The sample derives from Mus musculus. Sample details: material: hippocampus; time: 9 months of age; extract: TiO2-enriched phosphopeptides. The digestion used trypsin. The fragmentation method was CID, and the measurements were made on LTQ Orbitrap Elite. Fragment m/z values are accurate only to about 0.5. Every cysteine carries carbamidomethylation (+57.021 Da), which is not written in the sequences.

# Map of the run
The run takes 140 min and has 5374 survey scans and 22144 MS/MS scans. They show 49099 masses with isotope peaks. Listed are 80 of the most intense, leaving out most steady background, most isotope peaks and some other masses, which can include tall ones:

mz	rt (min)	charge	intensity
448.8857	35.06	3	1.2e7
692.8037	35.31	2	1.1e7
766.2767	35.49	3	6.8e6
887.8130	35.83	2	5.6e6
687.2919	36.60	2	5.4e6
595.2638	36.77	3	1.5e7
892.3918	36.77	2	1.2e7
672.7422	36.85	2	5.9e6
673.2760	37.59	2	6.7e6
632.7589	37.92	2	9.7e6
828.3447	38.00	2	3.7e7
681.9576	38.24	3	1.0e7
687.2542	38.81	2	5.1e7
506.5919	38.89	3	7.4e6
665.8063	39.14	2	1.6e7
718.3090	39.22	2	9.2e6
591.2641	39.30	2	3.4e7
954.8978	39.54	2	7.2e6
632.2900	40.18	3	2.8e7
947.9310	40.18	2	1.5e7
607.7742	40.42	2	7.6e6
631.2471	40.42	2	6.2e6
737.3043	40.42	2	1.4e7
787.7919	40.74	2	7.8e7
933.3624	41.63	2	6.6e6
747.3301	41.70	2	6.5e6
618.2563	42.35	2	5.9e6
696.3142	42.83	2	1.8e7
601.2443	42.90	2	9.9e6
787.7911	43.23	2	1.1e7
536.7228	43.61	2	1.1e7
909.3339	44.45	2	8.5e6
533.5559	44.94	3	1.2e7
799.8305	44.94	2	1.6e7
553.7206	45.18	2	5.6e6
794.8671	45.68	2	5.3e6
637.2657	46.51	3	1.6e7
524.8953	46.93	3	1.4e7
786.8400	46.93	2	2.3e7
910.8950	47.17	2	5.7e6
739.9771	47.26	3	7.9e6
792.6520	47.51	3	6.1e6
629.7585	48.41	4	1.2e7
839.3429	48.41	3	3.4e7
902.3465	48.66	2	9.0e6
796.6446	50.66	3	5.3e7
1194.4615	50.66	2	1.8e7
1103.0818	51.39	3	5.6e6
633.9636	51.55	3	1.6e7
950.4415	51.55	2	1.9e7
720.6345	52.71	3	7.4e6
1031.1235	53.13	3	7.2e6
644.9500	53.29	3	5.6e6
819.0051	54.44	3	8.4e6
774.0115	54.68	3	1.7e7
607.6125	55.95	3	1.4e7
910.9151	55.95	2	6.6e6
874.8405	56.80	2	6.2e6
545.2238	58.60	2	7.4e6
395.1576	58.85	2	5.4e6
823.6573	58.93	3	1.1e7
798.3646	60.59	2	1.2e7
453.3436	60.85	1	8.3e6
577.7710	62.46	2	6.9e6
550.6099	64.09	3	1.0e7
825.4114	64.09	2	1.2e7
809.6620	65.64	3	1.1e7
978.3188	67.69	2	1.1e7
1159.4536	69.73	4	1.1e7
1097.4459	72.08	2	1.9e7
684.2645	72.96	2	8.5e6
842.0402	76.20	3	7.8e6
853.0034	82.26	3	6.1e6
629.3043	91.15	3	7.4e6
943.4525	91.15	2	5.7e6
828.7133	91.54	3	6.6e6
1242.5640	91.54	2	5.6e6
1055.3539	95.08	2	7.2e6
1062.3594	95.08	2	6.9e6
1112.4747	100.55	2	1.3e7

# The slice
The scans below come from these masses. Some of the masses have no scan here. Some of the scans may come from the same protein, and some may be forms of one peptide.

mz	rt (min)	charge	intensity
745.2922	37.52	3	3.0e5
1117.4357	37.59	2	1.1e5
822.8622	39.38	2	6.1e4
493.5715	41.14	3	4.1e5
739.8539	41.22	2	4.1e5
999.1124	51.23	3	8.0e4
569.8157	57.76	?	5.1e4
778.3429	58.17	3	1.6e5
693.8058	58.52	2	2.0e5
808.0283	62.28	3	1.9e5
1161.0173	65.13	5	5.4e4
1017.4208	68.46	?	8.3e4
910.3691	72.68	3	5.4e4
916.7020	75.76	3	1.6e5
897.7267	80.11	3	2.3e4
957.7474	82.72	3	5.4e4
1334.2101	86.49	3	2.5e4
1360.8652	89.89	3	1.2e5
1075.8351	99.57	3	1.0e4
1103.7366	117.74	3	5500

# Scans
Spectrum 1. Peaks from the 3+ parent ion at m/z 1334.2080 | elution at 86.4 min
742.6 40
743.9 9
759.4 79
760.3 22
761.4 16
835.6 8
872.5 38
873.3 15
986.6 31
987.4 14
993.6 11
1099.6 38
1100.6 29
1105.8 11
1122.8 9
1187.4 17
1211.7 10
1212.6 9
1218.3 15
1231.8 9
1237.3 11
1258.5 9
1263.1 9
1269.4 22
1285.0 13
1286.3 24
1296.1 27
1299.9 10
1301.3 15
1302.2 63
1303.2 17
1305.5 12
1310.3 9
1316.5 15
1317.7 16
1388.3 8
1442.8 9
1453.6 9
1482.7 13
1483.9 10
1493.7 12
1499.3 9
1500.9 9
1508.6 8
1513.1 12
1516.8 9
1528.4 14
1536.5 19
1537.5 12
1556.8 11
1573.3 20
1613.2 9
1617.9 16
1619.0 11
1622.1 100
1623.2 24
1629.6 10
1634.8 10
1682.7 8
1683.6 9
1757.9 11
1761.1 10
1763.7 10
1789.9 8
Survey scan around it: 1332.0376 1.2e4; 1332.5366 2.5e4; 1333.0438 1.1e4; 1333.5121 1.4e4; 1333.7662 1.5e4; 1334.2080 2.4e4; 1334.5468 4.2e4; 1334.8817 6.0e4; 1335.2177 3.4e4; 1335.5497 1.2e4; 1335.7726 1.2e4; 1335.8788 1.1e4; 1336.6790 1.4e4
Match: DETEYEY[+79.9663]SGSEEEEEENDSGEPSSILNLPGESTLR
Estimated confidence: outside chance, 30%
Close rivals: DETEYEYS[+79.9663]GSEEEEEENDSGEPSSILNLPGESTLR, outside chance, 25%; DETEYEYSGS[+79.9663]EEEEEENDSGEPSSILNLPGESTLR, outside chance, 20%; DETEY[+79.9663]EYSGSEEEEEENDSGEPSSILNLPGESTLR, outside chance, 15%
Too few site-determining ions to place the modification firmly.
Fragment ions for the first candidate: 742.6 y_14 2+, 759.4 y_7, 760.3 y_7 M+1, 835.6 y_16 2+, 872.5 y_8, 873.3 y_8 M+1, 986.6 y_9, 993.6 y_19 2+, 1099.6 y_10, 1100.6 y_10 M+1, 1122.8 y_21 2+ or b_18 2+, 1187.4 y_22 2+, 1299.9 y_12, 1316.5 y_24 2+, 1499.3 b_12 or b_26-H2O 2+, 1617.9 y_29 2+, 1622.1 b_28 2+, 1763.7 y_31 2+ or b_31 2+

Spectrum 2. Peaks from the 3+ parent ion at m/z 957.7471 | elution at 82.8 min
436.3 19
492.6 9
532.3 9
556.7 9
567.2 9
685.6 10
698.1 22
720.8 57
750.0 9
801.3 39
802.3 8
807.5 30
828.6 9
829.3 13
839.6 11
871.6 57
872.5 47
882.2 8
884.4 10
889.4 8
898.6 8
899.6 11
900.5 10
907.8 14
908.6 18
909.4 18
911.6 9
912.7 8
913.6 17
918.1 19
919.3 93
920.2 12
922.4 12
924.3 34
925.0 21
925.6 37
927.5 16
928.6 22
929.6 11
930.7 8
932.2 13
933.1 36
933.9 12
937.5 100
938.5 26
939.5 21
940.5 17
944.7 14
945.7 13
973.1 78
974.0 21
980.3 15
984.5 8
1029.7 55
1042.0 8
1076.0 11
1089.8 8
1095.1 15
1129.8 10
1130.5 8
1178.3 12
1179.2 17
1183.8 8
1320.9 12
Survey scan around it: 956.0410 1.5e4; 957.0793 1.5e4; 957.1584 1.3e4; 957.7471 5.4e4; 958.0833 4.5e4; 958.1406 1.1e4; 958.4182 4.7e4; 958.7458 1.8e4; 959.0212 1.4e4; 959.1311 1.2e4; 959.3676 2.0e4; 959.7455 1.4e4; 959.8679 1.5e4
Match: EEEQS[+79.9663]MLAMEDEGTVQLPLEGHYR
Estimated confidence: secure, 99%
Close rivals: none in contention
Fragment ions: 436.3 y_7 2+, 532.3 y_4, 685.6 y_12 2+, 750.0 y_13 2+, 807.5 y_14 2+, 829.3 b_7-H3PO4, 937.5 y_16 2+, 944.7 b_16 2+, 973.1 y_17 2+, 980.3 b_8-H2O, 984.5 y_8, 1029.7 y_18 2+, 1095.1 y_19 2+, 1129.8 y_20-H3PO4 2+

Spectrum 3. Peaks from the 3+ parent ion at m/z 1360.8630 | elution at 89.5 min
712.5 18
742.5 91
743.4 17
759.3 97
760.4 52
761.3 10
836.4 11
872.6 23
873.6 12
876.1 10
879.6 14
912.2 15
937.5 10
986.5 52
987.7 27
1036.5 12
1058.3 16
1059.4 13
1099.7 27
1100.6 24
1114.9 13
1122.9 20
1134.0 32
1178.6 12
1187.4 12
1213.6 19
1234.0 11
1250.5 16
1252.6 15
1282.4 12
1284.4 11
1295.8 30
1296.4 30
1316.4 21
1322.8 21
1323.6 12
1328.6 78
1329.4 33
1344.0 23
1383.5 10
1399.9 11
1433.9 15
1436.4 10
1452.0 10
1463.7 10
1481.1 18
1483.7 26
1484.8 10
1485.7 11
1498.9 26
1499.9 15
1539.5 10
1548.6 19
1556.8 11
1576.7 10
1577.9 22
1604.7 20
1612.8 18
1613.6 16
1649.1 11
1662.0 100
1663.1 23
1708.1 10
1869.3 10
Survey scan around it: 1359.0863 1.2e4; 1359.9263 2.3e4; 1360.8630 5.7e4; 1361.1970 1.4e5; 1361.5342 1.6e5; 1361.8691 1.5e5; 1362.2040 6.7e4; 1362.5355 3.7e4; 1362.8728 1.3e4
Match: DETEYEYS[+79.9663]GS[+79.9663]EEEEEENDSGEPSSILNLPGESTLR
Estimated confidence: outside chance, 25%
Close rivals: DET[+79.9663]EYEYS[+79.9663]GSEEEEEENDSGEPSSILNLPGESTLR, outside chance, 20%; DET[+79.9663]EYEYSGS[+79.9663]EEEEEENDSGEPSSILNLPGESTLR, outside chance, 15%
Too few site-determining ions to place the modification firmly.
Fragment ions for the first candidate: 742.5 y_14 2+, 759.3 y_7, 760.4 y_7 M+1, 872.6 y_8, 873.6 y_8 M+1, 912.2 b_7-H2O, 986.5 y_9, 987.7 y_9 M+1, 1058.3 y_20 2+, 1099.7 y_10, 1187.4 y_22 2+, 1250.5 b_21-H3PO4 2+, 1316.4 y_24 2+, 1328.6 precursor-H3PO4 3+, 1483.7 y_14, 1484.8 y_14 M+1, 1612.8 y_15, 1662.0 b_28 2+

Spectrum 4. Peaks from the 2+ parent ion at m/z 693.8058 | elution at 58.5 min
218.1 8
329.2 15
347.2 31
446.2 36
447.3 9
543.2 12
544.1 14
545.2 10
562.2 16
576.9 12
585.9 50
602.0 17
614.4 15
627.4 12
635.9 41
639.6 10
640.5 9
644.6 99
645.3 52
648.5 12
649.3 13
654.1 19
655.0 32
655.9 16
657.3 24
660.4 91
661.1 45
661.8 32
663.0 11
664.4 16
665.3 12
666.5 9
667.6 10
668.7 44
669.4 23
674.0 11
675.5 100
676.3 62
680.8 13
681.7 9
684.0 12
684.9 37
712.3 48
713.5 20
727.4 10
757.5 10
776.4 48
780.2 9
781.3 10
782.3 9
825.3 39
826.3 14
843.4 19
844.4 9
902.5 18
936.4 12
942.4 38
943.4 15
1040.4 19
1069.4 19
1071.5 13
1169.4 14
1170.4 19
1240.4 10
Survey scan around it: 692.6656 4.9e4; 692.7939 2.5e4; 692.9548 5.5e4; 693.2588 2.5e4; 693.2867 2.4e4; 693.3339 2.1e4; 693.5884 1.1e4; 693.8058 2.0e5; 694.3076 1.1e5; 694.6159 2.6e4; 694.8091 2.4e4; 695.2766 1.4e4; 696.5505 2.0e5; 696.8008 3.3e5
Match: DTTDELS[+79.9663]VVEAK
Estimated confidence: secure, 99%
Close rivals: none in contention
Fragment ions: 218.1 y_2, 347.2 y_3, 446.2 y_4, 447.3 y_4 M+1, 544.1 b_5-H2O, 562.2 b_5, 585.9 y_10 2+, 614.4 y_6-H3PO4, 644.6 precursor-H3PO4 2+, 657.3 b_6-H2O, 684.9 precursor-H2O 2+, 712.3 y_6, 713.5 y_6 M+1, 727.4 y_7-H3PO4, 825.3 y_7, 826.3 y_7 M+1, 843.4 b_8-H3PO4, 844.4 b_8-H3PO4 M+1, 936.4 y_8-H2O, 942.4 b_9-H3PO4, 943.4 b_9-H3PO4 M+1, 1040.4 b_9, 1069.4 y_9, 1071.5 b_10-H3PO4, 1169.4 b_10, 1170.4 y_10, 1240.4 b_11

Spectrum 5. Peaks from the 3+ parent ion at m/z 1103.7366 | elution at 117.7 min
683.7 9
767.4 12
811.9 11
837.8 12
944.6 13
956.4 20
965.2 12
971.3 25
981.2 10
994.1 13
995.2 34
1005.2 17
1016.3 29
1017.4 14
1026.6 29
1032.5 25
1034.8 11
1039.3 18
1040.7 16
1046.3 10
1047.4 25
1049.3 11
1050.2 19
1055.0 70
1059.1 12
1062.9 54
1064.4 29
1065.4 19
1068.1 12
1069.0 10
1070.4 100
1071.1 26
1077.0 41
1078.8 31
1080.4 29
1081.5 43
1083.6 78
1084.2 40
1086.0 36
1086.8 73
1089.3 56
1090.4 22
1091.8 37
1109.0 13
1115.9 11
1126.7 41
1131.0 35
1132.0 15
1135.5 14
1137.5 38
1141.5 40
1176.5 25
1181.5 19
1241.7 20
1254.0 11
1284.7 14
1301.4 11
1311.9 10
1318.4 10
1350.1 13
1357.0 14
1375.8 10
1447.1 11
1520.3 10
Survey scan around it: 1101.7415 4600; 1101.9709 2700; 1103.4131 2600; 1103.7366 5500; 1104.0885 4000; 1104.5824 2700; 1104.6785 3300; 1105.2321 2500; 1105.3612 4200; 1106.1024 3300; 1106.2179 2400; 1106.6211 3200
Match: no reliable match

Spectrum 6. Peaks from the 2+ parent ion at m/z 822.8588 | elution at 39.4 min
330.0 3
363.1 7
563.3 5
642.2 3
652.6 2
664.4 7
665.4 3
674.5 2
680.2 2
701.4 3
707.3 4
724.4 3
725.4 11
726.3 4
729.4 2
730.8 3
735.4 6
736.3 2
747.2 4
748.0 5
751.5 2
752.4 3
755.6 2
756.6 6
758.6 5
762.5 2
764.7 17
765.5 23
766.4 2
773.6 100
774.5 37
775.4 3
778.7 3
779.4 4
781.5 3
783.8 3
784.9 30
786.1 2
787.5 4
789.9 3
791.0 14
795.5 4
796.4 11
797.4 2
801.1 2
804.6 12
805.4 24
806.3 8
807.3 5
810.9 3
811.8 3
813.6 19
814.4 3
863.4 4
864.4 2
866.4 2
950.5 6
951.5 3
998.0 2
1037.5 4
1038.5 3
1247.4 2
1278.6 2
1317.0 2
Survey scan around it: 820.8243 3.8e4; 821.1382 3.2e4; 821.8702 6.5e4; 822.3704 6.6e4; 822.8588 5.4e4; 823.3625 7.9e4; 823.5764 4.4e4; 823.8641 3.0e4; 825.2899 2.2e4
Match: QAS[+79.9663]GPSSSGAATTVSEK
Estimated confidence: probable, 85%
Close rivals: QASGPS[+79.9663]SSGAATTVSEK, outside chance, 15%
Too few site-determining ions to place the modification firmly.
Fragment ions for the first candidate: 363.1 y_3, 563.3 y_5, 664.4 y_6, 665.4 y_6 M+1, 735.4 y_7, 736.3 y_7 M+1, 773.6 precursor-H3PO4 2+, 813.6 precursor-H2O 2+, 863.4 y_9, 864.4 y_9 M+1, 950.5 y_10, 951.5 y_10 M+1, 1037.5 y_11, 1038.5 y_11 M+1, 1278.6 y_14

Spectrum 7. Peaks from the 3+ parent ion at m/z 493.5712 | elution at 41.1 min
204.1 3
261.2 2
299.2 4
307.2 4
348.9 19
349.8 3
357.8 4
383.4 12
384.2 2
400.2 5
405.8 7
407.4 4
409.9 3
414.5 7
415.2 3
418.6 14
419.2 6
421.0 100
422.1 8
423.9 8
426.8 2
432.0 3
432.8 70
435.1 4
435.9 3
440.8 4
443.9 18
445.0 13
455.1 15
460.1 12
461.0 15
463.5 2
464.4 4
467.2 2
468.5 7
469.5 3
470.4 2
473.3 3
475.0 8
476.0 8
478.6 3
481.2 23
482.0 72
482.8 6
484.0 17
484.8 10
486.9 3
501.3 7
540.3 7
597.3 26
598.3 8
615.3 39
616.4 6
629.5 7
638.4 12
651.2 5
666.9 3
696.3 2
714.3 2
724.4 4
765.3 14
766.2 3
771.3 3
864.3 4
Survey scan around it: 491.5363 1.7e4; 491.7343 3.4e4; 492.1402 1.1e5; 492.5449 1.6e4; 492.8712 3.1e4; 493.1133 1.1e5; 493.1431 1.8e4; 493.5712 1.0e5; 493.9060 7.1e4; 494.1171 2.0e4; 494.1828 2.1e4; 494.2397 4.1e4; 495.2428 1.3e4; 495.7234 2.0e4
Match: RS[+79.9663]PTENVNTPVGK
Estimated confidence: probable, 90%
Close rivals: RSPT[+79.9663]ENVNTPVGK, outside chance, 10%
Too few site-determining ions to place the modification firmly.
Fragment ions for the first candidate: 204.1 y_2, 348.9 y_7-H2O 2+, 357.8 y_7 2+, 400.2 y_4, 421.0 b_3, 422.1 b_3 M+1, 423.9 b_7-H2O 2+, 432.8 b_7 2+, 440.8 b_8-H3PO4 2+, 461.0 precursor-H3PO4 3+, 501.3 y_5, 597.3 y_6-H2O, 598.3 y_6-H2O M+1, 615.3 y_6, 616.4 y_6 M+1, 638.4 b_11 2+, 651.2 b_5, 714.3 y_7, 765.3 b_6, 864.3 b_7

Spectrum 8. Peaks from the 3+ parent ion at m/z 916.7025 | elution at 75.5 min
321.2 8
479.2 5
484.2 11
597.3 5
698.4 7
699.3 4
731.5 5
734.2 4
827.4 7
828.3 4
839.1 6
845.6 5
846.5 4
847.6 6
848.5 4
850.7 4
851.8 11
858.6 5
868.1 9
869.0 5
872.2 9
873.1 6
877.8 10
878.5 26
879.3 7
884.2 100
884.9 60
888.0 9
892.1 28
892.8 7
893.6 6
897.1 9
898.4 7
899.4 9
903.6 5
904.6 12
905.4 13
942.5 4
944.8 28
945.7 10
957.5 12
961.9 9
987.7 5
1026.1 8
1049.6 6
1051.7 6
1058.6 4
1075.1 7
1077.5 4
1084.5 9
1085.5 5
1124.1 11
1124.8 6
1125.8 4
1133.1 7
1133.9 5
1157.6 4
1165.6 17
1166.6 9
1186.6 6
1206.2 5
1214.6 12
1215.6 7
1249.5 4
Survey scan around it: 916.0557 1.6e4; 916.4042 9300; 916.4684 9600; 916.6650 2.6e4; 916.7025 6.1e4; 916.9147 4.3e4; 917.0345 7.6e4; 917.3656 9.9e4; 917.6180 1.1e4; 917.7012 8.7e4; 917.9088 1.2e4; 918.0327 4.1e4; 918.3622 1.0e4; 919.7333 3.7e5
Match: S[+79.9663]LLS[+79.9663]HEFQDETDTEEETLYSSK
Estimated confidence: uncertain, 40%
Close rivals: S[+79.9663]LLSHEFQDET[+79.9663]DTEEETLYSSK, outside chance, 15%; SLLS[+79.9663]HEFQDET[+79.9663]DTEEETLYSSK, outside chance, 15%; SLLSHEFQDET[+79.9663]DT[+79.9663]EEETLYSSK, outside chance, 10%
Too few site-determining ions to place the modification firmly.
Fragment ions for the first candidate: 321.2 y_3, 484.2 y_4, 597.3 y_5, 884.2 precursor-H3PO4 3+, 888.0 y_15 2+ or b_14-H2O 2+, 897.1 b_14 2+, 1124.1 b_18-H2O 2+, 1133.1 b_18 2+, 1165.6 b_19-H3PO4 2+, 1186.6 y_10, 1214.6 b_19 2+

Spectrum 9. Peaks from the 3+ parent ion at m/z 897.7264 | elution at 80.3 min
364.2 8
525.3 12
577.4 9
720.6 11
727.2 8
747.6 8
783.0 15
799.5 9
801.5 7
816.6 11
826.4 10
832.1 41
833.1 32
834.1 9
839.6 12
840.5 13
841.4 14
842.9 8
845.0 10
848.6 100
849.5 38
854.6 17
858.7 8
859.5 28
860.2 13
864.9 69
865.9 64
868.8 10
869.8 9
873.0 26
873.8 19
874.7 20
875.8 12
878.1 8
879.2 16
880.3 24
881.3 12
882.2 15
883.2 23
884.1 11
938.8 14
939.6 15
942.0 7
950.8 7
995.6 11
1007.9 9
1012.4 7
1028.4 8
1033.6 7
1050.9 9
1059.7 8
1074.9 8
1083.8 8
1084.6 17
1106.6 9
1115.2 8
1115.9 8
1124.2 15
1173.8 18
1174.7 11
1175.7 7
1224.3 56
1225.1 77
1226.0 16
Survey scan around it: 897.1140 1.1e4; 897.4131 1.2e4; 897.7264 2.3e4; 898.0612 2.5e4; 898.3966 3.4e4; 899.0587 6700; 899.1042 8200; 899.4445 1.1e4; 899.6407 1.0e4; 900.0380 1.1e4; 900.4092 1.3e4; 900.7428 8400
Match: VAAVDDES[+79.9663]DYQTEYEEELPAIPK
Estimated confidence: outside chance, 25%
Close rivals: VAAVDDESDY[+79.9663]QTEYEEELPAIPK, outside chance, 10%; VAAVDDESDYQT[+79.9663]EYEEELPAIPK, outside chance, 10%; VAAVDDESDYQTEY[+79.9663]EEELPAIPK, outside chance, 10%
Too few site-determining ions to place the modification firmly.
Fragment ions for the first candidate: 525.3 y_5, 864.9 precursor-H3PO4 3+, 1012.4 y_17-H3PO4 2+, 1074.9 b_18-H2O 2+, 1083.8 b_19-H3PO4 2+ or b_18 2+, 1224.3 b_22-H3PO4 2+ or b_21 2+

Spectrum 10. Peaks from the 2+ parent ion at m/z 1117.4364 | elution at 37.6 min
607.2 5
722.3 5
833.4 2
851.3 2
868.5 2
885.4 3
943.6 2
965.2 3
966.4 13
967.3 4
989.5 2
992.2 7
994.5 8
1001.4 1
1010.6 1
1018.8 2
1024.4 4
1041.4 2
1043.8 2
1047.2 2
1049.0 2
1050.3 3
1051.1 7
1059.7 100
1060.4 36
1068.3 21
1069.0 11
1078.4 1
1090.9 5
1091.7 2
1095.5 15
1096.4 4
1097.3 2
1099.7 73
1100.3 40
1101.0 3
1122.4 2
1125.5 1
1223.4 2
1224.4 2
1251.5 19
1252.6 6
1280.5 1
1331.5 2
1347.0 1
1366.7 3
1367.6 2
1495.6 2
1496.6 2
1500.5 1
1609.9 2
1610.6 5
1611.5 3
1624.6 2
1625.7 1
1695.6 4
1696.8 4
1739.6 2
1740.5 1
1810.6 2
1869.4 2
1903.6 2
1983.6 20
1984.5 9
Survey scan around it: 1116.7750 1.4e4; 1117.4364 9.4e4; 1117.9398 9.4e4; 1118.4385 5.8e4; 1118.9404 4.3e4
Match: QKS[+79.9663]DAEEDGVTGSQDEEDSK
Estimated confidence: secure, 99%
Close rivals: none in contention
Fragment ions: 607.2 y_5, 851.3 b_7-NH3, 885.4 b_8-H3PO4, 965.2 b_8-H2O, 966.4 b_8-NH3, 967.3 b_8-NH3 M+1, 989.5 y_18 2+, 994.5 y_9, 1041.4 b_10-H3PO4, 1068.3 precursor-H3PO4 2+, 1095.5 y_10, 1096.4 y_10 M+1, 1251.5 y_12, 1252.6 y_12 M+1, 1610.6 b_15-NH3, 1611.5 b_15-NH3 M+1, 1695.6 y_16, 1983.6 b_18-NH3, 1984.5 b_18-NH3 M+1

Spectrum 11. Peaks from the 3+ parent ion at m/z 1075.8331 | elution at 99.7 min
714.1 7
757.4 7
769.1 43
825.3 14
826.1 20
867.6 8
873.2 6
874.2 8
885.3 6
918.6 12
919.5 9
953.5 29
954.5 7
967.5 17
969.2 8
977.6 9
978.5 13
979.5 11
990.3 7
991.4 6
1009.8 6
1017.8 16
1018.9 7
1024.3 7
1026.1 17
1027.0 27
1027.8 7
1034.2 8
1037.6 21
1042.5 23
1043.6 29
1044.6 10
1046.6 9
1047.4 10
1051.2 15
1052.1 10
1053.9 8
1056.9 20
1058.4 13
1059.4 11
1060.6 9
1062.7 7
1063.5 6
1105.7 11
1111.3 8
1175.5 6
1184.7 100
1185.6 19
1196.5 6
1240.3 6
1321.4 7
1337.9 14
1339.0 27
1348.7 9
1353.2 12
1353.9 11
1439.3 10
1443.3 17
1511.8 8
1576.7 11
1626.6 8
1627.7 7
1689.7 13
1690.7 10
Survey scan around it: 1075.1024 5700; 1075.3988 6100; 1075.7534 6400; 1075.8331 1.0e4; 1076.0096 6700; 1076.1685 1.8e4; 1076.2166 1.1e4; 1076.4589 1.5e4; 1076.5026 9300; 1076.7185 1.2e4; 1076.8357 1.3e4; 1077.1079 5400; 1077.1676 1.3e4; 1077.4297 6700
Match: NYS[+79.9663]PTEMICISSLLPEGGDGAPVTANGGLPK
Estimated confidence: favoured, 75%
Close rivals: NYSPT[+79.9663]EMICISSLLPEGGDGAPVTANGGLPK, outside chance, 10%
Too few site-determining ions to place the modification firmly.
Fragment ions for the first candidate: 757.4 y_8, 769.1 y_17 2+, 825.3 y_18 2+, 873.2 y_19-H2O 2+, 953.5 y_10, 954.5 y_10 M+1, 969.2 y_21 2+, 1043.6 precursor-H3PO4 3+, 1105.7 y_23 2+, 1196.5 y_13, 1321.4 b_25 2+, 1576.7 b_13, 1689.7 b_14, 1690.7 b_14 M+1

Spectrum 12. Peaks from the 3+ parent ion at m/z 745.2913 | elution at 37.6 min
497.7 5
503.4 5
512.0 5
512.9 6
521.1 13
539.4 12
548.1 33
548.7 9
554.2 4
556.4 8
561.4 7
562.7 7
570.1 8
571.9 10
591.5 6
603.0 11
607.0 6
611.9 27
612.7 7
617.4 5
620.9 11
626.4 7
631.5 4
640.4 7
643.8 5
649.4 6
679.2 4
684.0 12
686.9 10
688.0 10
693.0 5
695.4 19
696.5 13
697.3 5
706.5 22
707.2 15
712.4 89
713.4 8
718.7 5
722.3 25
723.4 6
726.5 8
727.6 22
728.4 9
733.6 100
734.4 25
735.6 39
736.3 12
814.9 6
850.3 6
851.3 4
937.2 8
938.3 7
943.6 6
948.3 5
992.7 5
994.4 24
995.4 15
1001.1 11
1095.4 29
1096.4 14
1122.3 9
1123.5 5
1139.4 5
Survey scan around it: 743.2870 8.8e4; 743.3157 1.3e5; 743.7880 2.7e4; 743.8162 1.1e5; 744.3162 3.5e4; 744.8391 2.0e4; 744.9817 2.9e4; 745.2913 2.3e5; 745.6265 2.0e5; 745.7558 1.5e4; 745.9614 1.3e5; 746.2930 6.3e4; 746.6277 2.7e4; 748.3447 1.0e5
Match: QKS[+79.9663]DAEEDGVTGSQDEEDSK
Estimated confidence: secure, 99%
Close rivals: none in contention
Fragment ions: 539.4 y_10-H2O 2+ or b_4, 548.1 y_10 2+, 570.1 b_10 2+, 571.9 b_11-H3PO4 2+, 611.9 b_11-H2O 2+, 620.9 b_11 2+, 626.4 y_12 2+, 643.8 b_13-H3PO4 2+, 649.4 b_12 2+, 684.0 y_13 2+ or b_13-H2O 2+, 693.0 b_13 2+, 712.4 precursor-H3PO4 3+, 722.3 y_6, 723.4 y_6 M+1, 937.2 y_8, 994.4 y_9, 995.4 y_9 M+1, 1001.1 b_18 2+, 1095.4 y_10, 1096.4 y_10 M+1, 1139.4 b_10

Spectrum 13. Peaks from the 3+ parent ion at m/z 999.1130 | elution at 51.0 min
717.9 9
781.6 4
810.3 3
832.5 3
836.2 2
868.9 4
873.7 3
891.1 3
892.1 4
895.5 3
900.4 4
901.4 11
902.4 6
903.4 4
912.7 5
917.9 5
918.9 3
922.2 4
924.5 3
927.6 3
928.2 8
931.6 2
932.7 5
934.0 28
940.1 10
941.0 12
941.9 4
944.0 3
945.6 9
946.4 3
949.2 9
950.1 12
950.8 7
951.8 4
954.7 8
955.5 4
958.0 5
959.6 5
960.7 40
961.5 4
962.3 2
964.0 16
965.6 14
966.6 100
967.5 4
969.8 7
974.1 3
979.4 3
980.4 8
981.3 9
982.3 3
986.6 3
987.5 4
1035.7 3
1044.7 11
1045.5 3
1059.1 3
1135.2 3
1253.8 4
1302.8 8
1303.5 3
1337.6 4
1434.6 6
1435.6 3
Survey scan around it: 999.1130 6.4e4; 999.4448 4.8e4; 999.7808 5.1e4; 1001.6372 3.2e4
Match: SHS[+79.9663]PTHT[+79.9663]PTPETKPPTEDELHQQIK
Estimated confidence: outside chance, 30%
Close rivals: S[+79.9663]HSPTHT[+79.9663]PTPETKPPTEDELHQQIK, outside chance, 20%; SHS[+79.9663]PTHTPT[+79.9663]PETKPPTEDELHQQIK, outside chance, 15%; S[+79.9663]HSPTHTPT[+79.9663]PETKPPTEDELHQQIK, outside chance, 10%
Too few site-determining ions to place the modification firmly.
Fragment ions for the first candidate: 717.9 y_12 2+, 810.3 b_7-H3PO4, 832.5 y_14 2+, 895.5 y_7, 945.6 y_16 2+, 966.6 precursor-H3PO4 3+, 1044.7 y_18 2+, 1135.2 y_19 2+, 1302.8 y_22 2+

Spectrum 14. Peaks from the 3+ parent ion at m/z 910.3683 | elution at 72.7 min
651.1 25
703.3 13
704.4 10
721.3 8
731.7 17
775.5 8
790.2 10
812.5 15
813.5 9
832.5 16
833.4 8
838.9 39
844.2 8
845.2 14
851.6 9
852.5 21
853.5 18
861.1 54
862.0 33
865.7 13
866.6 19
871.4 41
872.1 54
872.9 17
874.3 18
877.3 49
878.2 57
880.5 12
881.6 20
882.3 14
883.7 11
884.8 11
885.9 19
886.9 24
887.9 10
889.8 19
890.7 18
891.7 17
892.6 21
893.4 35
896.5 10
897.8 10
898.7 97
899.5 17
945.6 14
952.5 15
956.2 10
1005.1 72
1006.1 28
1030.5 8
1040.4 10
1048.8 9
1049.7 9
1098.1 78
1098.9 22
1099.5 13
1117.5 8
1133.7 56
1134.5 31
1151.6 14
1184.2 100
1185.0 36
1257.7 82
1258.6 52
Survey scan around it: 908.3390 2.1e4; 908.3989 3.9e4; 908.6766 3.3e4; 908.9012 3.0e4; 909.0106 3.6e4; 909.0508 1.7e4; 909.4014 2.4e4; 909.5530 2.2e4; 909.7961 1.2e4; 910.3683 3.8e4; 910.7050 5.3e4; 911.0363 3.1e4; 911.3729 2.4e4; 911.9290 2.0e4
Match: NTFTAWSEEDSDY[+79.9663]EIDDRDVNK
Estimated confidence: uncertain, 55%
Close rivals: NTFTAWSEEDS[+79.9663]DYEIDDRDVNK, outside chance, 25%; NTFTAWS[+79.9663]EEDSDYEIDDRDVNK, outside chance, 10%
Too few site-determining ions to place the modification firmly.
Fragment ions for the first candidate: 703.3 b_6-H2O, 721.3 b_6, 832.5 y_13 2+, 838.9 y_20 3+, 844.2 y_7-NH3, 878.2 b_14 2+, 1005.1 y_16 2+, 1098.1 y_17 2+, 1133.7 y_18 2+, 1184.2 y_19 2+, 1257.7 y_20 2+

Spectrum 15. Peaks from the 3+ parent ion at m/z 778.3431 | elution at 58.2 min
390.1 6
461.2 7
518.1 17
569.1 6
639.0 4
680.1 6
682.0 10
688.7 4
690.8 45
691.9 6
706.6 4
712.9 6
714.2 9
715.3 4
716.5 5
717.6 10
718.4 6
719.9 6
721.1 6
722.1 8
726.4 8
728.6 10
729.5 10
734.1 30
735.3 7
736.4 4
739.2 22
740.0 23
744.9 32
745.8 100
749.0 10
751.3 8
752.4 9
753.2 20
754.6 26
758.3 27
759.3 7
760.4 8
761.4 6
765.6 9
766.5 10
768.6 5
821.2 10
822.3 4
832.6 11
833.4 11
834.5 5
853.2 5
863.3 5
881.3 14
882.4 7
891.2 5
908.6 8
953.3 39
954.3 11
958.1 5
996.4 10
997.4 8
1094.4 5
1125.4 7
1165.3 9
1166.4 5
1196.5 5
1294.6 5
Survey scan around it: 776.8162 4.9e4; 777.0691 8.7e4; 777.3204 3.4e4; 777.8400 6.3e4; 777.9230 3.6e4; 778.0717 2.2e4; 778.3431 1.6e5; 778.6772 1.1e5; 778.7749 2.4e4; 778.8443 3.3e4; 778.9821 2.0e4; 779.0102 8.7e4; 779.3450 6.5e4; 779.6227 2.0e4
Match: PVGPVMDDAAPEDSAS[+79.9663]PVSQQR
Estimated confidence: probable, 85%
Close rivals: none in contention
Fragment ions: 518.1 y_4, 690.8 y_12 2+, 712.9 y_14-H3PO4 2+, 714.2 y_6, 715.3 y_6 M+1, 726.4 y_13 2+, 745.8 precursor-H3PO4 3+, 863.3 y_7-H2O, 881.3 y_7, 908.6 b_18 2+, 953.3 b_10, 954.3 b_10 M+1, 1294.6 b_13

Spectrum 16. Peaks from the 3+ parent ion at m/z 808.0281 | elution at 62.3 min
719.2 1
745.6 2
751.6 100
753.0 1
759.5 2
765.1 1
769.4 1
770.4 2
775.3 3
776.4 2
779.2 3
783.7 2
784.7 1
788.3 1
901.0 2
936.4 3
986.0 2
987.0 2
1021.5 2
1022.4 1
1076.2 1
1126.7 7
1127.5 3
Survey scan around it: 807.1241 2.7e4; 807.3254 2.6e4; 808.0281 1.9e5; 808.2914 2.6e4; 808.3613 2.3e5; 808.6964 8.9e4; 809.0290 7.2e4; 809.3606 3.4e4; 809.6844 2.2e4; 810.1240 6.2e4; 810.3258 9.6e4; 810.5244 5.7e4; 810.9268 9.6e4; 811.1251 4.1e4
Match: AVPIAVADEGESES[+79.9663]EDDDLKPR
Estimated confidence: uncertain, 45%
Close rivals: AVPIAVADEGES[+79.9663]ESEDDDLKPR, uncertain, 45%
Too few site-determining ions to place the modification firmly.
Fragment ions for the first candidate: 751.6 y_20 3+, 779.2 y_13 2+, 901.0 y_15 2+, 936.4 y_16 2+, 1126.7 y_20 2+

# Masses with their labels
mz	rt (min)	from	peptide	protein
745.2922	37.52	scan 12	QKS[+79.9663]DAEEDGVTGSQDEEDSK	Canx
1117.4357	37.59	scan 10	QKS[+79.9663]DAEEDGVTGSQDEEDSK	Canx
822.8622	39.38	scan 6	QAS[+79.9663]GPSSSGAATTVSEK (site uncertain)	Clip2
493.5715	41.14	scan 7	RS[+79.9663]PTENVNTPVGK (site uncertain)	Madd
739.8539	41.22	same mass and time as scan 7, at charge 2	RS[+79.9663]PTENVNTPVGK (site uncertain)	Madd
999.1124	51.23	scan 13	SHS[+79.9663]PTHT[+79.9663]PTPETKPPTEDELHQQIK (only a guess)	Rgs7, if the peptide is right
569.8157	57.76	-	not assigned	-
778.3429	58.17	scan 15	PVGPVMDDAAPEDSAS[+79.9663]PVSQQR	Tp53bp1
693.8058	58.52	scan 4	DTTDELS[+79.9663]VVEAK	Gjc3
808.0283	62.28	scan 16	AVPIAVADEGESES[+79.9663]EDDDLKPR (site uncertain)	Usp20
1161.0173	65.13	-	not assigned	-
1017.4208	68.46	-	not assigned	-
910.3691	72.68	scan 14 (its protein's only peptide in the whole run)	NTFTAWSEEDSDY[+79.9663]EIDDRDVNK (site uncertain)	Larp1 (rests on one peptide)
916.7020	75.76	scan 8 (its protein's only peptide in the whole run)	S[+79.9663]LLS[+79.9663]HEFQDETDTEEETLYSSK (only a guess)	Cpd, if the peptide is right (rests on one peptide)
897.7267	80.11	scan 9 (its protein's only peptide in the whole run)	VAAVDDES[+79.9663]DYQTEYEEELPAIPK (only a guess)	Pnpla7, if the peptide is right (rests on one peptide)
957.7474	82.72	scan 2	EEEQS[+79.9663]MLAMEDEGTVQLPLEGHYR	Slc4a10
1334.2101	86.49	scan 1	DETEYEY[+79.9663]SGSEEEEEENDSGEPSSILNLPGESTLR (site uncertain)	Tnik
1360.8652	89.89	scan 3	DETEYEYS[+79.9663]GS[+79.9663]EEEEEENDSGEPSSILNLPGESTLR (only a guess)	Tnik, if the peptide is right
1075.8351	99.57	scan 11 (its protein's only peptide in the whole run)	NYS[+79.9663]PTEMICISSLLPEGGDGAPVTANGGLPK (site uncertain)	Selplg (rests on one peptide)
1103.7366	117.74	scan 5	not assigned	-